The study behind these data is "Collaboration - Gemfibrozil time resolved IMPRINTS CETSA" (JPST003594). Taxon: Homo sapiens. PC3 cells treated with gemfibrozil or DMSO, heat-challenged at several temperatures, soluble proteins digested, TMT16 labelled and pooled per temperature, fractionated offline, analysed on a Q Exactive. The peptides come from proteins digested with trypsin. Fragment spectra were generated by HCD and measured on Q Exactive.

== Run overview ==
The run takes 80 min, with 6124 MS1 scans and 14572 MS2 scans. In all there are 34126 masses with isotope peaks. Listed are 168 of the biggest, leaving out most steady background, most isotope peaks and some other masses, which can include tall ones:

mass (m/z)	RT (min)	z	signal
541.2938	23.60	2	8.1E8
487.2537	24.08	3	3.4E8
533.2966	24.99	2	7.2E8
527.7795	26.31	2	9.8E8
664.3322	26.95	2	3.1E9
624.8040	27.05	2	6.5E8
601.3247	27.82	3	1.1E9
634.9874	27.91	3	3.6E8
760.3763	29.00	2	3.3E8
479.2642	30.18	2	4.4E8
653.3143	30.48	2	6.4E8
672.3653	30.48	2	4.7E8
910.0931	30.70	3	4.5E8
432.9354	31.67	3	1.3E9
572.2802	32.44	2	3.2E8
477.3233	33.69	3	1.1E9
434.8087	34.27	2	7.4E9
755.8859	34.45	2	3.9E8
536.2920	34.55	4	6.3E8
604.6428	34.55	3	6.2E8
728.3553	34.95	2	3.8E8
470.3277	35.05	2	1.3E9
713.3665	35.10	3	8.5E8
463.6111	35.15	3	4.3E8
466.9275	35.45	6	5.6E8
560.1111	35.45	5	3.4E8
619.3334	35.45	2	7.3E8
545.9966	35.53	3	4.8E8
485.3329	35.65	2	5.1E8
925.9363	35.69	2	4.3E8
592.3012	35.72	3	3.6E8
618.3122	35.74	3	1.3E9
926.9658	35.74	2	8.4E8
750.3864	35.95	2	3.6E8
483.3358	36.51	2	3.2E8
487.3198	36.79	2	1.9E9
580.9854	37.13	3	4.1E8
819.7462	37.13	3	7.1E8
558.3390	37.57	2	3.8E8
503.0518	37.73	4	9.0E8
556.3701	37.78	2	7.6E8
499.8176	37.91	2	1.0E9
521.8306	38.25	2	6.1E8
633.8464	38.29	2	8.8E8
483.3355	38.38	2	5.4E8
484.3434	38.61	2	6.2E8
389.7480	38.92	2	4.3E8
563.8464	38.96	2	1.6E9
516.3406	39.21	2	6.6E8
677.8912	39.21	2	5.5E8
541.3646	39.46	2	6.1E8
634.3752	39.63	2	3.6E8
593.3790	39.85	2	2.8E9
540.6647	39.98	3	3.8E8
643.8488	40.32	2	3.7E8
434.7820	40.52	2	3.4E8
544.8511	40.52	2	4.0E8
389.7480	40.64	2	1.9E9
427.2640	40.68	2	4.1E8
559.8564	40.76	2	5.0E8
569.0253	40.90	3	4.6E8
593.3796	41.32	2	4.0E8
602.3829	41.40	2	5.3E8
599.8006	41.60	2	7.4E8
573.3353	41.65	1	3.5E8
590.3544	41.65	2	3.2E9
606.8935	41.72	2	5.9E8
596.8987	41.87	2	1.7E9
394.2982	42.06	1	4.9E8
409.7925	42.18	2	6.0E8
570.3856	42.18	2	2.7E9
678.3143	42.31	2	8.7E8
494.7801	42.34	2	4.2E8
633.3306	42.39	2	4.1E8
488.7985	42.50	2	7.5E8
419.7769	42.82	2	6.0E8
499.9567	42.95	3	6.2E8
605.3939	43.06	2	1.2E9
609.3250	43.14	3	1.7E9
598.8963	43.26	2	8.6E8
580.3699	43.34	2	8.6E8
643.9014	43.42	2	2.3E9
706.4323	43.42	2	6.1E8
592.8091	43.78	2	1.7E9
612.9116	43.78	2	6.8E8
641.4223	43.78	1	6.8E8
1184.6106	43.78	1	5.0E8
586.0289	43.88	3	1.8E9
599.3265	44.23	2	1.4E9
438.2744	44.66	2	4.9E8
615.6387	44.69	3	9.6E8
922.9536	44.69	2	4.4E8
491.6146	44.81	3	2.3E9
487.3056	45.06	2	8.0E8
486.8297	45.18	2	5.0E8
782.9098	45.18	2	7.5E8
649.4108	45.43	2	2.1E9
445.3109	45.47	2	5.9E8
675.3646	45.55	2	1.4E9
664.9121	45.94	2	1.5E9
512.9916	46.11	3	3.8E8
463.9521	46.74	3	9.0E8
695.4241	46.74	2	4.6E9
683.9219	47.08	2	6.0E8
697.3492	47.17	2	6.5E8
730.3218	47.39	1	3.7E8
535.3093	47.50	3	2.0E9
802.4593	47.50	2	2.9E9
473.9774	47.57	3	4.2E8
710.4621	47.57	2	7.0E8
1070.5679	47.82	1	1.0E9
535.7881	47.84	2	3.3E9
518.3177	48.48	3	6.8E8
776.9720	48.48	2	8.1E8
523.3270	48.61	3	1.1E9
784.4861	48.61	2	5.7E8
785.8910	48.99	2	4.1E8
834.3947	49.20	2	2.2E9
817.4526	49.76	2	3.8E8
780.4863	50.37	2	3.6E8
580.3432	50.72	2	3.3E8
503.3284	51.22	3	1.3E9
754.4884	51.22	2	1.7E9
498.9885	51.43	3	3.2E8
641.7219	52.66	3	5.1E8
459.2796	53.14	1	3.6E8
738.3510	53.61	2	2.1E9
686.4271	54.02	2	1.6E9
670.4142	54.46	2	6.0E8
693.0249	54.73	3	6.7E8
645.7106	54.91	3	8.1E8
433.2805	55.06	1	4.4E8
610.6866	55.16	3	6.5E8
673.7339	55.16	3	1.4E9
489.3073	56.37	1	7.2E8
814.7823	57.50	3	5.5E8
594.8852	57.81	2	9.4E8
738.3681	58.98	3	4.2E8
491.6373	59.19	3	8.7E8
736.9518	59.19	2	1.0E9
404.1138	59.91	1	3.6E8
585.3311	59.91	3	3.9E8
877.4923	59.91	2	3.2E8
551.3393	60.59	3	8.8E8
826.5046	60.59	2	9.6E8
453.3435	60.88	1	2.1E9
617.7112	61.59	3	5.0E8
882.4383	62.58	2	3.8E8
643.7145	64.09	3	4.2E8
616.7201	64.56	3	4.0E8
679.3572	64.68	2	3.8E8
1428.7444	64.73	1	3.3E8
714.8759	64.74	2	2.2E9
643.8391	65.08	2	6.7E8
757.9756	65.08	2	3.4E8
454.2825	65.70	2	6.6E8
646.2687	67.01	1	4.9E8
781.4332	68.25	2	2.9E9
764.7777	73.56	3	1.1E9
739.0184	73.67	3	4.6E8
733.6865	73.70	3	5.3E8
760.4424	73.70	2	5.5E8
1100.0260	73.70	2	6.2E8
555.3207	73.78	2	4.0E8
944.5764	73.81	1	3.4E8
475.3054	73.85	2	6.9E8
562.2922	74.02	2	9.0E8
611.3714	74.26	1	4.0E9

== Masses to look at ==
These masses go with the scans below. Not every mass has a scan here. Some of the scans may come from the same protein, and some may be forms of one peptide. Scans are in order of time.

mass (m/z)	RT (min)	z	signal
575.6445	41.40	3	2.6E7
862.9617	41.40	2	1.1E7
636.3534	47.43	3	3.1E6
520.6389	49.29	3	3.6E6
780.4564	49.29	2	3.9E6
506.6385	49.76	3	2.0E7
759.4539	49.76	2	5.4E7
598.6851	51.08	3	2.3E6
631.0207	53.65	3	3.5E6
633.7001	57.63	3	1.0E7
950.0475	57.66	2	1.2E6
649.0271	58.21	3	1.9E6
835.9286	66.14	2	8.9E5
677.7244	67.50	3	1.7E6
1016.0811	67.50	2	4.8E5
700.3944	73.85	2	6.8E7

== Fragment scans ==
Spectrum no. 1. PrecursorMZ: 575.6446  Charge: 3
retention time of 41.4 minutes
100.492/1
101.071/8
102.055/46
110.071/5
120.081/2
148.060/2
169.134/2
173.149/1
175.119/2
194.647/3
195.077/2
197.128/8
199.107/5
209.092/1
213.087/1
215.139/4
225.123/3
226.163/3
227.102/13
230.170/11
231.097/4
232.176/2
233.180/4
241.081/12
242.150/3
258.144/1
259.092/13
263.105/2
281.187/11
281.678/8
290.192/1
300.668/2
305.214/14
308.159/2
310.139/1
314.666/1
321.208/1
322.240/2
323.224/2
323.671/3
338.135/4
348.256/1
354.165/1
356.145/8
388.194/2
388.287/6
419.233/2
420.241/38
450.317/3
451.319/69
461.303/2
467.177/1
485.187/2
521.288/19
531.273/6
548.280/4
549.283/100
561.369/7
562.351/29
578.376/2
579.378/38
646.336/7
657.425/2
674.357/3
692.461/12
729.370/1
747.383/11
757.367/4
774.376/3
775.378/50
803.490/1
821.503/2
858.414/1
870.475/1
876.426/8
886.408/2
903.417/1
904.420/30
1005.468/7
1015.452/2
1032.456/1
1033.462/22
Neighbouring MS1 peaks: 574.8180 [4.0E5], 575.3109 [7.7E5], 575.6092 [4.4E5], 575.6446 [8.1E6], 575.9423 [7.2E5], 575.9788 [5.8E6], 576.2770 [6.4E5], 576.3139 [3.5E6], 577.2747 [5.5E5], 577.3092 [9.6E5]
What it could be: {"[+304.2071]-DEPEEELQK[+304.2071]": "99%"}
Fragment matches:
mz,ion
451.32,y1
226.16,y1 2+
579.38,y2
290.19,y2 2+
692.46,y3
821.50,y4
420.24,b1
549.28,b2
646.34,b3
775.38,b4
904.42,b5
1033.46,b6
561.37,y2-H2O
562.35,y2-NH3
281.68,y2-NH3 2+
803.49,y4-H2O
531.27,b2-H2O
757.37,b4-H2O
886.41,b5-H2O
1015.45,b6-H2O
521.29,a2
747.38,a4
876.43,a5
1005.47,a6
199.11,EP-CO internal
209.09,EP-H2O internal
227.10,EP internal
231.10,EE-CO internal
241.08,EE-H2O internal
242.15,LQ internal
259.09,EE internal
338.14,EPE-H2O internal
356.15,EPE internal
485.19,EPEE internal
101.07,imm(Q)
102.06,imm(E)
305.21,intact tag

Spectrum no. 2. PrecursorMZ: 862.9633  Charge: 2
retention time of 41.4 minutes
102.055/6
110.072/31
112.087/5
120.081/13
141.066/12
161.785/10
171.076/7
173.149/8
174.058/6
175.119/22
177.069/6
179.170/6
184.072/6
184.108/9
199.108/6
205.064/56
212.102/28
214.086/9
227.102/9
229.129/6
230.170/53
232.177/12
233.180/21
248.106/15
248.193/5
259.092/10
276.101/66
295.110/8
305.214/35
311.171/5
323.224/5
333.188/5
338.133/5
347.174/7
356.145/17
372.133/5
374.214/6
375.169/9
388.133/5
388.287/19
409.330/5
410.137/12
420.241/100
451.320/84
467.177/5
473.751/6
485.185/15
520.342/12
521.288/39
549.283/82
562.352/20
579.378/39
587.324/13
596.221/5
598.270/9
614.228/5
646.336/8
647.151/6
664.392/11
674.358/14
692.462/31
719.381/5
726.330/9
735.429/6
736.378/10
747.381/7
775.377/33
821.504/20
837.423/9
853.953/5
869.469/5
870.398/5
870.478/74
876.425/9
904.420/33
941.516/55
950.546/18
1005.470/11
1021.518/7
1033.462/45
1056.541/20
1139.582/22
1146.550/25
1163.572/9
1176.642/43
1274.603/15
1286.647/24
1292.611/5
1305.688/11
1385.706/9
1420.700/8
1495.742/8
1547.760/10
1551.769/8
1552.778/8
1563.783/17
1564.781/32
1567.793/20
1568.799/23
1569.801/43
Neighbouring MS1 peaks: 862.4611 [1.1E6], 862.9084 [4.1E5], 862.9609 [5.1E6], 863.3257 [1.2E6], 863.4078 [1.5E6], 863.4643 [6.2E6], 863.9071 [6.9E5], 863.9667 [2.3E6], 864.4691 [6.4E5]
The same neutral mass as scan 1, in a different charge state and at about the same time. Recurring here: scan 1's b3, b4, b5, b6, y1, y2, y3 and y4.
What it could be: {"[+304.2071]-DEPEEELQK[+304.2071]": "99%"}
Fragment matches:
mz,ion
451.32,y1
579.38,y2
692.46,y3
821.50,y4
950.55,y5
1176.64,y7
1305.69,y8
420.24,b1
549.28,b2
646.34,b3
775.38,b4
904.42,b5
1033.46,b6
1146.55,b7
1274.60,b8
562.35,y2-NH3
521.29,a2
747.38,a4
876.43,a5
1005.47,a6
853.95,parent-H2O 2+
338.13,EPE-H2O internal
356.15,EPE internal
388.13,EEE internal
485.19,EPEE internal
598.27,PEEEL internal
726.33,PEEELQ internal
102.06,imm(E)
305.21,intact tag

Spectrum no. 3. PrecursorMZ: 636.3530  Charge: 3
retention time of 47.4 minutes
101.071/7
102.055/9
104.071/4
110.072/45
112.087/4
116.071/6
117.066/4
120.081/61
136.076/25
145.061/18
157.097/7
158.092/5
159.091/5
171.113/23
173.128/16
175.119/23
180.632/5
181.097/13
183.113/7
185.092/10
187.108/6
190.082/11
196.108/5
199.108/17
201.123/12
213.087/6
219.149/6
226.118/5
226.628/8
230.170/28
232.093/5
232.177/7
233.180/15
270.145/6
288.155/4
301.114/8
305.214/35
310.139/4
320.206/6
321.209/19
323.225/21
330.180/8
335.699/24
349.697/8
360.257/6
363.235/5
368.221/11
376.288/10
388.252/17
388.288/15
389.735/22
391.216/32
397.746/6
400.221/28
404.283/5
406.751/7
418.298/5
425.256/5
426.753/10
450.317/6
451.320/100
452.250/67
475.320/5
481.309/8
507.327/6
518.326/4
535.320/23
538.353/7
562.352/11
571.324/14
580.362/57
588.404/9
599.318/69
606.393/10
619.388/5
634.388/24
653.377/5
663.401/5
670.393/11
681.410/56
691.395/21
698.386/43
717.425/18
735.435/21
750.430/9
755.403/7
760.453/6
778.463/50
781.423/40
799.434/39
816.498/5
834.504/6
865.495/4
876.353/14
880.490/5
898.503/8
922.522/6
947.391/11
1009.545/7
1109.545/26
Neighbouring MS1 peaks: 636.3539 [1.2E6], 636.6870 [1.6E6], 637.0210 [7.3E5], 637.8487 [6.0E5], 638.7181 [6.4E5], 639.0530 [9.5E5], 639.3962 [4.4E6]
What it could be: {"[+304.2071]-M[+15.9949]FVTVSGSPTEK[+304.2071]": "99%"}
Fragment matches:
mz,ion
451.32,y1
580.36,y2
681.41,y3
778.46,y4
389.74,y4 2+
865.50,y5
922.52,y6
1009.55,y7
452.25,b1
599.32,b2
698.39,b3
799.43,b4
898.50,b5
562.35,y2-H2O
663.40,y3-H2O
760.45,y4-H2O
535.32,b2-CH4SO
634.39,b3-CH4SO
735.44,b4-CH4SO
781.42,b4-H2O
834.50,b5-CH4SO
880.49,b5-H2O
571.32,a2
670.39,a3
117.07,SG-CO internal
145.06,SG internal
157.10,SP-CO internal
171.11,PT-CO internal
173.13,VT-CO internal
181.10,PT-H2O internal
183.11,VT-H2O internal
185.09,SP internal
187.11,VS internal
199.11,PT internal
201.12,VT internal
232.09,SGS internal
270.15,TVS-H2O internal
288.16,TVS internal
102.06,imm(E)
120.08,imm(F)
305.21,intact tag

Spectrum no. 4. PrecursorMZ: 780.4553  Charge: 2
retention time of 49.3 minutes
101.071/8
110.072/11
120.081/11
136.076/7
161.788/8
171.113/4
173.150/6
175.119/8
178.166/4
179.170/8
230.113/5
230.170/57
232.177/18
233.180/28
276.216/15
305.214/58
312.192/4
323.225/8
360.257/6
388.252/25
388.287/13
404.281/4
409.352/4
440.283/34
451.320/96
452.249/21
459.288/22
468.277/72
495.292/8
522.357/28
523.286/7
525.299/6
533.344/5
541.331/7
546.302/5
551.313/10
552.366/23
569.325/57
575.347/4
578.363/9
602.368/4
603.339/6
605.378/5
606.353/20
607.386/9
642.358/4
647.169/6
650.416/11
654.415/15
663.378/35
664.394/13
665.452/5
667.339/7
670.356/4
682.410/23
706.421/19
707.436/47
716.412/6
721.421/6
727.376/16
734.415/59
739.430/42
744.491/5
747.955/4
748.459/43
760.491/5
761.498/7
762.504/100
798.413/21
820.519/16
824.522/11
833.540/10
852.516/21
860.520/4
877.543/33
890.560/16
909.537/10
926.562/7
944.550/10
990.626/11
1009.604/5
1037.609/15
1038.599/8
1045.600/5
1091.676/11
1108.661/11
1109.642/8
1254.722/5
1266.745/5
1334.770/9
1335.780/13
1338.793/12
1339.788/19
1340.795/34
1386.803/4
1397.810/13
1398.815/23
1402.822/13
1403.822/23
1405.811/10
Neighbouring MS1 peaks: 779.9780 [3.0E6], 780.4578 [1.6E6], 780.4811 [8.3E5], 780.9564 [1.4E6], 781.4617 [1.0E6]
What it could be: {"[+304.2071]-M[+15.9949]AFGAPLTK[+304.2071]": "99%"}
Fragment matches:
mz,ion
451.32,y1
552.37,y2
665.45,y3
762.50,y4
833.54,y5
890.56,y6
1108.66,y8
452.25,b1
523.29,b2
670.36,b3
727.38,b4
798.41,b5
744.49,y4-H2O
459.29,b2-CH4SO
606.35,b3-CH4SO
663.38,b4-CH4SO
734.42,b5-CH4SO
944.55,b7-CH4SO
1045.60,b8-CH4SO
495.29,a2
642.36,a3
748.46,parent-CH4SO 2+
312.19,PLT internal
120.08,imm(F)
305.21,intact tag

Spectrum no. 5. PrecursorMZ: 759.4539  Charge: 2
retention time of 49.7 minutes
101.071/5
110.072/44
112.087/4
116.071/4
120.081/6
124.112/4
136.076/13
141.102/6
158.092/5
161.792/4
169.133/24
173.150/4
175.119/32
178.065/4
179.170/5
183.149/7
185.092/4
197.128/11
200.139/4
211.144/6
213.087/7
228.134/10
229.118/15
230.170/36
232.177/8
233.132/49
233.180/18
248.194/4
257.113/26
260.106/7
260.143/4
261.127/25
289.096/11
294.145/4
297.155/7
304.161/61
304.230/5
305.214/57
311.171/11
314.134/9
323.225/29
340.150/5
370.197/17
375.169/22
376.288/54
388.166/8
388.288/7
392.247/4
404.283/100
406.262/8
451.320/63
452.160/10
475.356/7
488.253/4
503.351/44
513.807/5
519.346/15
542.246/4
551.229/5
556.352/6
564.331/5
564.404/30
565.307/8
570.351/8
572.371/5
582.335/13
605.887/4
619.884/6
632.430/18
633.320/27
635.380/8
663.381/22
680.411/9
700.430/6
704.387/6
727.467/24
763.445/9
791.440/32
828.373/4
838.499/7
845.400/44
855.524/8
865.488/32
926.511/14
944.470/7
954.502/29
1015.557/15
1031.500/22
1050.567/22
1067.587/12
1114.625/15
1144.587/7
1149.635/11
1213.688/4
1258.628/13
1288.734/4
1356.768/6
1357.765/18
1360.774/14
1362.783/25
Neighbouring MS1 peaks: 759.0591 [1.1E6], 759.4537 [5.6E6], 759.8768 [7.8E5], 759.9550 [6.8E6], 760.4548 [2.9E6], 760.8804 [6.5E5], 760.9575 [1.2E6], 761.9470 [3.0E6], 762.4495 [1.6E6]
What it could be: {"[+304.2071]-VVC[+57.0215]QYLK[+304.2071]": "99%"}
Fragment matches:
mz,ion
451.32,y1
564.40,y2
727.47,y3
855.52,y4
1015.56,y5
1114.63,y6
404.28,b1
503.35,b2
663.38,b3
791.44,b4
954.50,b5
1067.59,b6
838.50,y4-NH3
1050.57,b6-NH3
376.29,a1
475.36,a2
763.45,a4
926.51,a5
388.17,VC[+57.0215]Q internal
452.16,C[+57.0215]QY internal
551.23,VC[+57.0215]QY internal
101.07,imm(Q)
136.08,imm(Y)
305.21,intact tag

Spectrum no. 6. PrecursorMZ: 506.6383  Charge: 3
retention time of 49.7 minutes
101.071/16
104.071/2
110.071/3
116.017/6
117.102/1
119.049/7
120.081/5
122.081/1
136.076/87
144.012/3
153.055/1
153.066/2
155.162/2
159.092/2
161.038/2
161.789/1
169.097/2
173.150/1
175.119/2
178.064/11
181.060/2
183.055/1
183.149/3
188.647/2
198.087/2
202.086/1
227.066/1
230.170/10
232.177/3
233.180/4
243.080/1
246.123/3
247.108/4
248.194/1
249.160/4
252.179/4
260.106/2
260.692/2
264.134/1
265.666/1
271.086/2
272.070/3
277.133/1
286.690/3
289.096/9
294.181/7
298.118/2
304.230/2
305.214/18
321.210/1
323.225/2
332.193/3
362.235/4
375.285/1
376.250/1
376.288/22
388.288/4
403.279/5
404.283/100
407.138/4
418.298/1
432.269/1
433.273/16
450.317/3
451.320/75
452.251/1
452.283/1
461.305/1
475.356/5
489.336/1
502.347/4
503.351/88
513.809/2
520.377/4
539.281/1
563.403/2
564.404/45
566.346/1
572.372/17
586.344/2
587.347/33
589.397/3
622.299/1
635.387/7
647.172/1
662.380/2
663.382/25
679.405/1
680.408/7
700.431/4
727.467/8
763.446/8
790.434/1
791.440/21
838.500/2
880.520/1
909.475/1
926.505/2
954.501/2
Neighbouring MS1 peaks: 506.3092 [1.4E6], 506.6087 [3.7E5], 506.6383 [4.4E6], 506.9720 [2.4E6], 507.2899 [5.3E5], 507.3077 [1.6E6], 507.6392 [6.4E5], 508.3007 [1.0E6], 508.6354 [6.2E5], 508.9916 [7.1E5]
Same neutral mass as scan 5, in a different charge state and at about the same time. The peaks in common include that scan's b1, b2, b3, b4, b5, y1, y2 and y3.
What it could be: {"[+304.2071]-VVC[+57.0215]QYLK[+304.2071]": "99%"}
Fragment matches:
mz,ion
451.32,y1
564.40,y2
727.47,y3
404.28,b1
503.35,b2
663.38,b3
791.44,b4
954.50,b5
838.50,y4-NH3
376.29,a1
475.36,a2
635.39,a3
763.45,a4
926.51,a5
260.11,VC[+57.0215] internal
289.10,C[+57.0215]Q internal
101.07,imm(Q)
136.08,imm(Y)
305.21,intact tag

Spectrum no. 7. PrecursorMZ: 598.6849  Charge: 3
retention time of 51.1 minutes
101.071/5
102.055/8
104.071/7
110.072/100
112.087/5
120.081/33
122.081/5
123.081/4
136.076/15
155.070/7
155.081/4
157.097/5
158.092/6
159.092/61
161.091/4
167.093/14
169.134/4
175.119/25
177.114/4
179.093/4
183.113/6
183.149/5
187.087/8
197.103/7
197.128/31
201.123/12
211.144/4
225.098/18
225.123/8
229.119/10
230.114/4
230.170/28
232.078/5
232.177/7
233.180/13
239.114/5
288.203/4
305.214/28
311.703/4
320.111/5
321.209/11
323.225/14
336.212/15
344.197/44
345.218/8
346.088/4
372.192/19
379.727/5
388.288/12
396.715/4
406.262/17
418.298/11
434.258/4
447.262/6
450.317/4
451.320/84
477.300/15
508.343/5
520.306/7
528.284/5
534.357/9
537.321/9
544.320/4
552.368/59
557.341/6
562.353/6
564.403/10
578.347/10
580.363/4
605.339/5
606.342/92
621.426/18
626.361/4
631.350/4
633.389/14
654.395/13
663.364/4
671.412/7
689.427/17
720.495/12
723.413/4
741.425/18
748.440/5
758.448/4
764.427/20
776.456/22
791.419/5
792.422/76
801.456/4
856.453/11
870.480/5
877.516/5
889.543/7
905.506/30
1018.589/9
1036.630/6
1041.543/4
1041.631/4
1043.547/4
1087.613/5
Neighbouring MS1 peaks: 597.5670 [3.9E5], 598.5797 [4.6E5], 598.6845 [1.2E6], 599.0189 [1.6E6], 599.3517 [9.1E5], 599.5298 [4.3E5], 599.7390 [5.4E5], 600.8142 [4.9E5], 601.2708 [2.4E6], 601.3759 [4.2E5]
What it could be: {"[+304.2071]-TAEWLLSHTK[+304.2071]": "99%"}
Fragment matches:
mz,ion
451.32,y1
552.37,y2
689.43,y3
345.22,y3 2+
776.46,y4
889.54,y5
406.26,b1
477.30,b2
606.34,b3
792.42,b4
905.51,b5
1018.59,b6
534.36,y2-H2O
671.41,y3-H2O
336.21,y3-H2O 2+
758.45,y4-H2O
379.73,y4-H2O 2+
1087.61,b7-H2O
663.36,b9-H2O 2+
578.35,a3
764.43,a4
877.52,a5
183.11,LS-H2O internal
197.10,SH-CO internal
201.12,LS internal
225.10,SH internal
239.11,HT internal
102.06,imm(E)
110.07,imm(H)
159.09,imm(W)
305.21,intact tag

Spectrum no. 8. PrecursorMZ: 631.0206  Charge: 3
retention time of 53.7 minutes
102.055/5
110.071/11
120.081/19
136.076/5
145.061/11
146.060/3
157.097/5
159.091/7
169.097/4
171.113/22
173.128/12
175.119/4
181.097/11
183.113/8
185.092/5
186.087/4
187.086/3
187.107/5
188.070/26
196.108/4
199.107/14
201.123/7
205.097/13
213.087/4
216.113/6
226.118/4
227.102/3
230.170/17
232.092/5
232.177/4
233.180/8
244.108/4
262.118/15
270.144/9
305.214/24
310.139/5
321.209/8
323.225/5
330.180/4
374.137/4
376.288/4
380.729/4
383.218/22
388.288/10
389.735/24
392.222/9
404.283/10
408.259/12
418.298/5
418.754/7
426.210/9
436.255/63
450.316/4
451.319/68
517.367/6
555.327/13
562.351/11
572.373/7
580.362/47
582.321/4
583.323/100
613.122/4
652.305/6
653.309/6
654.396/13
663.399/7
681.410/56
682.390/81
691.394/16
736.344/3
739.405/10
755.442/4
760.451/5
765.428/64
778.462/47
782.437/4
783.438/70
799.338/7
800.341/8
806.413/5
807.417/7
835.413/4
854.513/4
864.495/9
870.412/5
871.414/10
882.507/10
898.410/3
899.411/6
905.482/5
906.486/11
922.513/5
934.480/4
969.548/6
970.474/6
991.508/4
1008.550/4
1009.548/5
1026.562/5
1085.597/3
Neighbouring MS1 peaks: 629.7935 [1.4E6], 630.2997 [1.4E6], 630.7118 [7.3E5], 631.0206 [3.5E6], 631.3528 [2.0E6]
Compared with scan 3, this peptide measures about 16.00 Da lighter. The peaks in common include scan 3's y1, y2, y3, y4, y4 2+, y6 and y7. Shifted by that mass: scan 3's b1 to 436.26, b2 to 583.32, b3 to 682.39, b4 to 783.44, b5 to 882.51.
What it could be: {"[+304.2071]-MFVTVSGSPTEK[+304.2071]": "99%"}
Fragment matches:
mz,ion
451.32,y1
580.36,y2
681.41,y3
778.46,y4
389.74,y4 2+
922.51,y6
1009.55,y7
436.26,b1
583.32,b2
682.39,b3
783.44,b4
882.51,b5
969.55,b6
1026.56,b7
562.35,y2-H2O
663.40,y3-H2O
760.45,y4-H2O
380.73,y4-H2O 2+
905.48,y6-NH3
765.43,b4-H2O
864.50,b5-H2O
1008.55,b7-H2O
408.26,a1
555.33,a2
654.40,a3
755.44,a4
854.51,a5
145.06,SG internal
157.10,SP-CO internal
169.10,VS-H2O internal
171.11,PT-CO internal
173.13,VT-CO internal
181.10,PT-H2O internal
183.11,VT-H2O internal
185.09,SP internal
187.11,VS internal
199.11,PT internal
201.12,VT internal
232.09,SGS internal
102.06,imm(E)
120.08,imm(F)
305.21,intact tag

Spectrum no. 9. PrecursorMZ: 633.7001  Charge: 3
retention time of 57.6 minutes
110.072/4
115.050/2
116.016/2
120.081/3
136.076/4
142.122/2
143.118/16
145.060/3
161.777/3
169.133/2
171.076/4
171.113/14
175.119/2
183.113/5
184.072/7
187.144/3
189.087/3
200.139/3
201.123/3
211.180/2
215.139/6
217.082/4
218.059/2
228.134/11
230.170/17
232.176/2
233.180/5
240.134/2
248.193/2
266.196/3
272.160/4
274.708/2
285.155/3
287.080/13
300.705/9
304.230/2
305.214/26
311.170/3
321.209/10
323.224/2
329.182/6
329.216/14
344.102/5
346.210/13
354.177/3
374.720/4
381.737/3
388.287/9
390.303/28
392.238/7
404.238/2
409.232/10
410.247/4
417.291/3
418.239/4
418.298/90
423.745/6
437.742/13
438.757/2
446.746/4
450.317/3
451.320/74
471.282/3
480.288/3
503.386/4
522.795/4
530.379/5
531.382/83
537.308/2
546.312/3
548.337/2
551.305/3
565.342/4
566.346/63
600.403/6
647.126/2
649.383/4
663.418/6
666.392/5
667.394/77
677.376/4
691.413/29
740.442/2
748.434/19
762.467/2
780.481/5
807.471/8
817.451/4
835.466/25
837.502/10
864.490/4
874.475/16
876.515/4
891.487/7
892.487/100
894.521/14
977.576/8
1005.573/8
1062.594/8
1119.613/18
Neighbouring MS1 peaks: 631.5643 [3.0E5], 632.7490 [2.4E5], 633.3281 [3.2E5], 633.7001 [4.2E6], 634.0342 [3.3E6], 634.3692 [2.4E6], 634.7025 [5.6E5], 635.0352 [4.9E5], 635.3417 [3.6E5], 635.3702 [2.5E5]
What it could be: {"[+304.2071]-IIC[+57.0215]GSGLGGLTDK[+304.2071]": "99%"}
Fragment matches:
mz,ion
451.32,y1
566.35,y2
667.39,y3
780.48,y4
837.50,y5
894.52,y6
418.30,b1
531.38,b2
691.41,b3
748.43,b4
835.47,b5
892.49,b6
1005.57,b7
1062.59,b8
1119.61,b9
548.34,y2-H2O
649.38,y3-H2O
762.47,y4-H2O
381.74,y4-H2O 2+
410.25,y5-H2O 2+
876.52,y6-H2O
438.76,y6-H2O 2+
817.45,b5-H2O
874.48,b6-H2O
390.30,a1
503.39,a2
663.42,a3
807.47,a5
864.49,a6
977.58,a7
115.05,GG internal
143.12,GL-CO internal
145.06,GS internal
171.11,GL internal
187.14,LT-CO internal
189.09,TD-CO internal
215.14,LT internal
217.08,TD internal
218.06,C[+57.0215]G internal
228.13,GLG internal
272.16,GLT internal
285.16,GLGG internal
329.18,GGLT internal
305.21,intact tag

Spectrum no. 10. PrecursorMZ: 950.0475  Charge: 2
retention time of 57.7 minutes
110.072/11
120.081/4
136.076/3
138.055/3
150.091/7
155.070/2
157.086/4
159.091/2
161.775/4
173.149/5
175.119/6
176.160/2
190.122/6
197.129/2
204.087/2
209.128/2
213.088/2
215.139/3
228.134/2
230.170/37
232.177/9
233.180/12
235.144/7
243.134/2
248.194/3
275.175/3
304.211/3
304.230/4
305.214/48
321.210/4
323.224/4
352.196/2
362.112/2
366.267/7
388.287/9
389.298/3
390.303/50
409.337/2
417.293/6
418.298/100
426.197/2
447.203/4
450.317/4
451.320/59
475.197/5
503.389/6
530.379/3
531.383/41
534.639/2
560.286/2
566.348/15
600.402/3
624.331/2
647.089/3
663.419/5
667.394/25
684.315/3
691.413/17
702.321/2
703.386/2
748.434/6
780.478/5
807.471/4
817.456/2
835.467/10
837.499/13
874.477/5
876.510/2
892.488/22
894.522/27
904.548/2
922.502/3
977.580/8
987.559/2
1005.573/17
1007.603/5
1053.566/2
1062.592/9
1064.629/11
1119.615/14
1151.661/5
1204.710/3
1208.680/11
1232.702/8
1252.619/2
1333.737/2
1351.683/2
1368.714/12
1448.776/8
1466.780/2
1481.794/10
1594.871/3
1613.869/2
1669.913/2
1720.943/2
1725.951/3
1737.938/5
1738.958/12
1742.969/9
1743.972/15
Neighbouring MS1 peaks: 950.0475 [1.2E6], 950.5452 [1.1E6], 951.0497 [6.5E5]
Same neutral mass as scan 9, at another charge and at about the same time. Shared peaks include scan 9's b8, b9, y1, y2, y3, y4, y5 and y6.
What it could be: {"[+304.2071]-IIC[+57.0215]GSGLGGLTDK[+304.2071]": "99%"}
Fragment matches:
mz,ion
451.32,y1
566.35,y2
667.39,y3
780.48,y4
837.50,y5
894.52,y6
1007.60,y7
1064.63,y8
1151.66,y9
1208.68,y10
1368.71,y11
1481.79,y12
418.30,b1
531.38,b2
691.41,b3
748.43,b4
835.47,b5
892.49,b6
1005.57,b7
1062.59,b8
1119.62,b9
1232.70,b10
1333.74,b11
1448.78,b12
876.51,y6-H2O
1351.68,y11-NH3
817.46,b5-H2O
874.48,b6-H2O
987.56,b7-H2O
390.30,a1
503.39,a2
663.42,a3
807.47,a5
977.58,a7
1204.71,a10
197.13,LT-H2O internal
215.14,LT internal
228.13,GLG internal
362.11,C[+57.0215]GSG internal
305.21,intact tag

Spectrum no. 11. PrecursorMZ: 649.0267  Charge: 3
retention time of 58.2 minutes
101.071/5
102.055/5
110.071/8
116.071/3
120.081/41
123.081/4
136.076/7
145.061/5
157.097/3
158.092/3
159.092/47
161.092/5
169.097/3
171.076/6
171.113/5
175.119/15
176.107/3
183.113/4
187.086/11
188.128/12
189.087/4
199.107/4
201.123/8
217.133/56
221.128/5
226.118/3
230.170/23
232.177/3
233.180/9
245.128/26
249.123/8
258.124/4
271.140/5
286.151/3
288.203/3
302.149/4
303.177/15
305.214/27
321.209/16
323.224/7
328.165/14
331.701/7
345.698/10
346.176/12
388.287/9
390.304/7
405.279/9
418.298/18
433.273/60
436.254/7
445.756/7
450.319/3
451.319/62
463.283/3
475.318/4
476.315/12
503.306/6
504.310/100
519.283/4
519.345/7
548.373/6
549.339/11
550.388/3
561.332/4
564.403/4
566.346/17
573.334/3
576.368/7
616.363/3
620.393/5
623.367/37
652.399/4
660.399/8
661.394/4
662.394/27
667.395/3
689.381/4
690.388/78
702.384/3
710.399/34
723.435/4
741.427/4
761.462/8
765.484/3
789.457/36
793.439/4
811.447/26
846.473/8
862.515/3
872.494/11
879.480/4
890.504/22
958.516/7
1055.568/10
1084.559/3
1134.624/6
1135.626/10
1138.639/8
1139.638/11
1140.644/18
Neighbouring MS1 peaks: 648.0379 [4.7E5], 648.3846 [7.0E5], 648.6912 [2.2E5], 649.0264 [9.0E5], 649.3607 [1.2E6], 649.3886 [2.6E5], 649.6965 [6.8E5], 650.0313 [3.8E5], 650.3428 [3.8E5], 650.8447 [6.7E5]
What it could be: {"[+304.2071]-QAWVTPFTSGDK[+304.2071]": "99%"}
Fragment matches:
mz,ion
451.32,y1
566.35,y2
623.37,y3
710.40,y4
811.45,y5
958.52,y6
1055.57,y7
433.27,b1
504.31,b2
690.39,b3
789.46,b4
890.50,b5
1134.62,b7
793.44,y5-H2O
519.28,y7-H2O 2+
872.49,b5-H2O
405.28,a1
476.32,a2
662.39,a3
761.46,a4
862.52,a5
145.06,SG internal
161.09,TS-CO internal
171.08,TS-H2O internal
171.11,TP-CO internal
183.11,VT-H2O internal
189.09,TS internal
199.11,TP internal
201.12,VT internal
217.13,PF-CO internal
221.13,FT-CO internal
245.13,PF internal
249.12,FT internal
258.12,AW internal
328.17,TPF-H2O internal
346.18,TPF internal
101.07,imm(Q)
120.08,imm(F)
159.09,imm(W)
305.21,intact tag

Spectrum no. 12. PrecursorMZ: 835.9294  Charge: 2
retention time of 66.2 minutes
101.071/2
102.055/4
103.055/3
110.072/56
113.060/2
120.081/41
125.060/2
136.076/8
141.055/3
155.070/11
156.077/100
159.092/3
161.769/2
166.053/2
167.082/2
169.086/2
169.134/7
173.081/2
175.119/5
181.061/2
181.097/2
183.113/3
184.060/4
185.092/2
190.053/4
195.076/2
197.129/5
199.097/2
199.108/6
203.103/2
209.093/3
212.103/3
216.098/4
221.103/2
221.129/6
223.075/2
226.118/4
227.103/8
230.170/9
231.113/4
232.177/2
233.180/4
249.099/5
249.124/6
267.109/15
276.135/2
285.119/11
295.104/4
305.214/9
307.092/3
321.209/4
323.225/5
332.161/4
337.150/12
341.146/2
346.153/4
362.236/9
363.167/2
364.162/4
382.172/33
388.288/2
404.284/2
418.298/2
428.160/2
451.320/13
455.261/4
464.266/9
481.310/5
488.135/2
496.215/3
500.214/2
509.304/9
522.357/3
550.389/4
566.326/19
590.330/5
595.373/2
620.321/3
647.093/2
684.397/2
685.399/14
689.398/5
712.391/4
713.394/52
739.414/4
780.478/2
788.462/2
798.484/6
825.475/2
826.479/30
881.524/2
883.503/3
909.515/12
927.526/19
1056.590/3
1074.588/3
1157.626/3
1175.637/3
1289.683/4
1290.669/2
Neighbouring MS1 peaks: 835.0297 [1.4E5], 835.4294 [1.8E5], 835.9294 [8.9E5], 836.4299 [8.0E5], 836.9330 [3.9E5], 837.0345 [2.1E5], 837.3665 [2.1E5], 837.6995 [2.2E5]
What it could be: {"[+304.2071]-GFGFITFTNPEH": "99%"}
Fragment matches:
mz,ion
156.08,y1
285.12,y2
382.17,y3
496.22,y4
362.24,b1
509.30,b2
566.33,b3
713.39,b4
826.48,b5
927.53,b6
1074.59,b7
1175.64,b8
1289.68,b9
267.11,y2-H2O
364.16,y3-H2O
909.52,b6-H2O
1056.59,b7-H2O
1157.63,b8-H2O
481.31,a2
685.40,a4
798.48,a5
199.11,PE-CO internal
209.09,PE-H2O internal
212.10,NP internal
216.10,TN internal
221.13,TF-CO internal
227.10,PE internal
231.11,TF-H2O internal
249.12,TF internal
341.15,NPE internal
363.17,FTN internal
102.06,imm(E)
110.07,imm(H)
120.08,imm(F)
305.21,intact tag

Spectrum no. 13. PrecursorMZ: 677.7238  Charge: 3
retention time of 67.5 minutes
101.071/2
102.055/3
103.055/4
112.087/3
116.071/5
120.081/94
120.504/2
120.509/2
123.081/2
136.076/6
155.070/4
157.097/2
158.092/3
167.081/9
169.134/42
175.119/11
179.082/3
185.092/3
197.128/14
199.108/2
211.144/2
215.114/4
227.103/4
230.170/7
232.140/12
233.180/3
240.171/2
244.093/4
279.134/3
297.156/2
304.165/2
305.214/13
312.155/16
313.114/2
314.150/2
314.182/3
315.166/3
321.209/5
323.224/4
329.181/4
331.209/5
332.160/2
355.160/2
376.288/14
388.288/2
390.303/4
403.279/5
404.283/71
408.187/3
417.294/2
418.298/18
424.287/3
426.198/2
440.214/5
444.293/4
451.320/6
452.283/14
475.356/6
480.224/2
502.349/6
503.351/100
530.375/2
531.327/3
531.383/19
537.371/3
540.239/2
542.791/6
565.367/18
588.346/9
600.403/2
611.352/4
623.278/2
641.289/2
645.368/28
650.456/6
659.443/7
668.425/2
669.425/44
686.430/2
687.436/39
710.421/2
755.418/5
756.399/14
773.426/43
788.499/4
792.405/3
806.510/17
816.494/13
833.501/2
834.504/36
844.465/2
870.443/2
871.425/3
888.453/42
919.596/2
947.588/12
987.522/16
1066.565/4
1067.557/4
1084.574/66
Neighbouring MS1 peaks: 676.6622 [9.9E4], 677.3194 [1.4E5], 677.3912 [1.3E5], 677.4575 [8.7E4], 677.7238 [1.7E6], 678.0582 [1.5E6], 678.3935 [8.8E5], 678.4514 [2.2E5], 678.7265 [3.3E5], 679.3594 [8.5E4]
What it could be: {"[+304.2071]-VVPSFLPVDQGGSLVGR": "99%"}
Fragment matches:
mz,ion
175.12,y1
232.14,y2
331.21,y3
444.29,y4
531.33,y5
588.35,y6
645.37,y7
773.43,y8
888.45,y9
987.52,y10
1084.57,y11
542.79,y11 2+
404.28,b1
503.35,b2
600.40,b3
687.44,b4
834.50,b5
947.59,b6
158.09,y1-NH3
215.11,y2-NH3
314.18,y3-NH3
755.42,y8-H2O
756.40,y8-NH3
870.44,y9-H2O
871.43,y9-NH3
1066.57,y11-H2O
1067.56,y11-NH3
669.43,b4-H2O
816.49,b5-H2O
376.29,a1
475.36,a2
659.44,a4
806.51,a5
919.60,a6
157.10,VG internal
167.08,PS-H2O internal
169.13,VP-CO internal
185.09,PS internal
197.13,VP internal
211.14,LP internal
244.09,DQ internal
312.16,PVD internal
314.15,PSF-H2O internal
315.17,GGSL internal
332.16,PSF internal
440.21,PVDQ internal
101.07,imm(Q)
112.09,imm(R-NH3)
120.08,imm(F)
305.21,intact tag

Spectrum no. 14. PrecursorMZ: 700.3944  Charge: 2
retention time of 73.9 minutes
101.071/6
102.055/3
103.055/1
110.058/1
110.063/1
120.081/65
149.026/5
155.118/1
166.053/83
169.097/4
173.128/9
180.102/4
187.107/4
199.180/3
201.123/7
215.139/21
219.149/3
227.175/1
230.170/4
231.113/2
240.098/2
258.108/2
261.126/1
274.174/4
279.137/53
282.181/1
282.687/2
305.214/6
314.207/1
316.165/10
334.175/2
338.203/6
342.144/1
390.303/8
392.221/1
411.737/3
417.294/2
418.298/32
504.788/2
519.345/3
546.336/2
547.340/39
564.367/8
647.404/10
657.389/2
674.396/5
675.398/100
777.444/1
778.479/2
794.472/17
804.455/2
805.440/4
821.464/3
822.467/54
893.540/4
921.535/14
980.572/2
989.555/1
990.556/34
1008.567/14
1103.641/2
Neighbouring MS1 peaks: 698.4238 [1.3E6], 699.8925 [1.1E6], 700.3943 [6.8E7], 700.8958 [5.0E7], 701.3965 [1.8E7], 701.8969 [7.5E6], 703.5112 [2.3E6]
What it could be: {"[+304.2071]-LEQFVSILM[+15.9949]": "99%"}
Fragment matches:
mz,ion
166.05,y1
279.14,y2
392.22,y3
418.30,b1
547.34,b2
675.40,b3
822.47,b4
921.54,b5
1008.57,b6
215.14,y2-CH4SO
261.13,y2-H2O
657.39,b3-H2O
804.46,b4-H2O
805.44,b4-NH3
990.56,b6-H2O
1103.64,b7-H2O
390.30,a1
519.35,a2
647.40,a3
794.47,a4
893.54,a5
980.57,a6
169.10,VS-H2O internal
173.13,SI-CO internal
187.11,VS internal
199.18,IL-CO internal
201.12,SI internal
227.18,IL internal
240.10,EQ-H2O internal
258.11,EQ internal
314.21,SIL internal
316.17,FVS-H2O internal
334.18,FVS internal
101.07,imm(Q)
102.06,imm(E)
120.08,imm(F)
305.21,intact tag

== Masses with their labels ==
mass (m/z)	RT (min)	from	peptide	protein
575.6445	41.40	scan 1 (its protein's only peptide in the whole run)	[+304.2071]-DEPEEELQK[+304.2071]	TCOF1 (rests on one peptide)
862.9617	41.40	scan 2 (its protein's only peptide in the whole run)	[+304.2071]-DEPEEELQK[+304.2071]	TCOF1 (rests on one peptide)
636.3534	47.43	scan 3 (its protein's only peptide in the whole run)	[+304.2071]-M[+15.9949]FVTVSGSPTEK[+304.2071]	MESD (rests on one peptide)
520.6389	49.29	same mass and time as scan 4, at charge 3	[+304.2071]-M[+15.9949]AFGAPLTK[+304.2071]	ACADS
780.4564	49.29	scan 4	[+304.2071]-M[+15.9949]AFGAPLTK[+304.2071]	ACADS
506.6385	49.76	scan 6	[+304.2071]-VVC[+57.0215]QYLK[+304.2071]	PRCP
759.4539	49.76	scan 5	[+304.2071]-VVC[+57.0215]QYLK[+304.2071]	PRCP
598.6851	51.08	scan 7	[+304.2071]-TAEWLLSHTK[+304.2071]	PNP
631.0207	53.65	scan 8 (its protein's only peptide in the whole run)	[+304.2071]-MFVTVSGSPTEK[+304.2071]	MESD (rests on one peptide)
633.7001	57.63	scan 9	[+304.2071]-IIC[+57.0215]GSGLGGLTDK[+304.2071]	PNP
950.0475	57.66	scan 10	[+304.2071]-IIC[+57.0215]GSGLGGLTDK[+304.2071]	PNP
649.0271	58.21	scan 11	[+304.2071]-QAWVTPFTSGDK[+304.2071]	ACADS
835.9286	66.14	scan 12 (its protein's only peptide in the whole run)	[+304.2071]-GFGFITFTNPEH	RBM3 (rests on one peptide)
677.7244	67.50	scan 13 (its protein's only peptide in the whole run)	[+304.2071]-VVPSFLPVDQGGSLVGR	DSG2 (rests on one peptide)
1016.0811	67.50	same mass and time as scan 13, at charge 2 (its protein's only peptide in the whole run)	[+304.2071]-VVPSFLPVDQGGSLVGR	DSG2 (rests on one peptide)
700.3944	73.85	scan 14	[+304.2071]-LEQFVSILM[+15.9949]	PNP

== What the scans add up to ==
- Scans 4 and 11: 2 peptides of Short-chain specific acyl-CoA dehydrogenase, mitochondrial (ACADS, P16219). These scans cover residues 137-148 and 298-306 of its 412 residues.
- Scans 7, 9, 10 and 14: 3 peptides of Purine nucleoside phosphorylase (PNP, P00491). These scans cover residues 13-22, 29-41 and 271-279 of its 289 residues.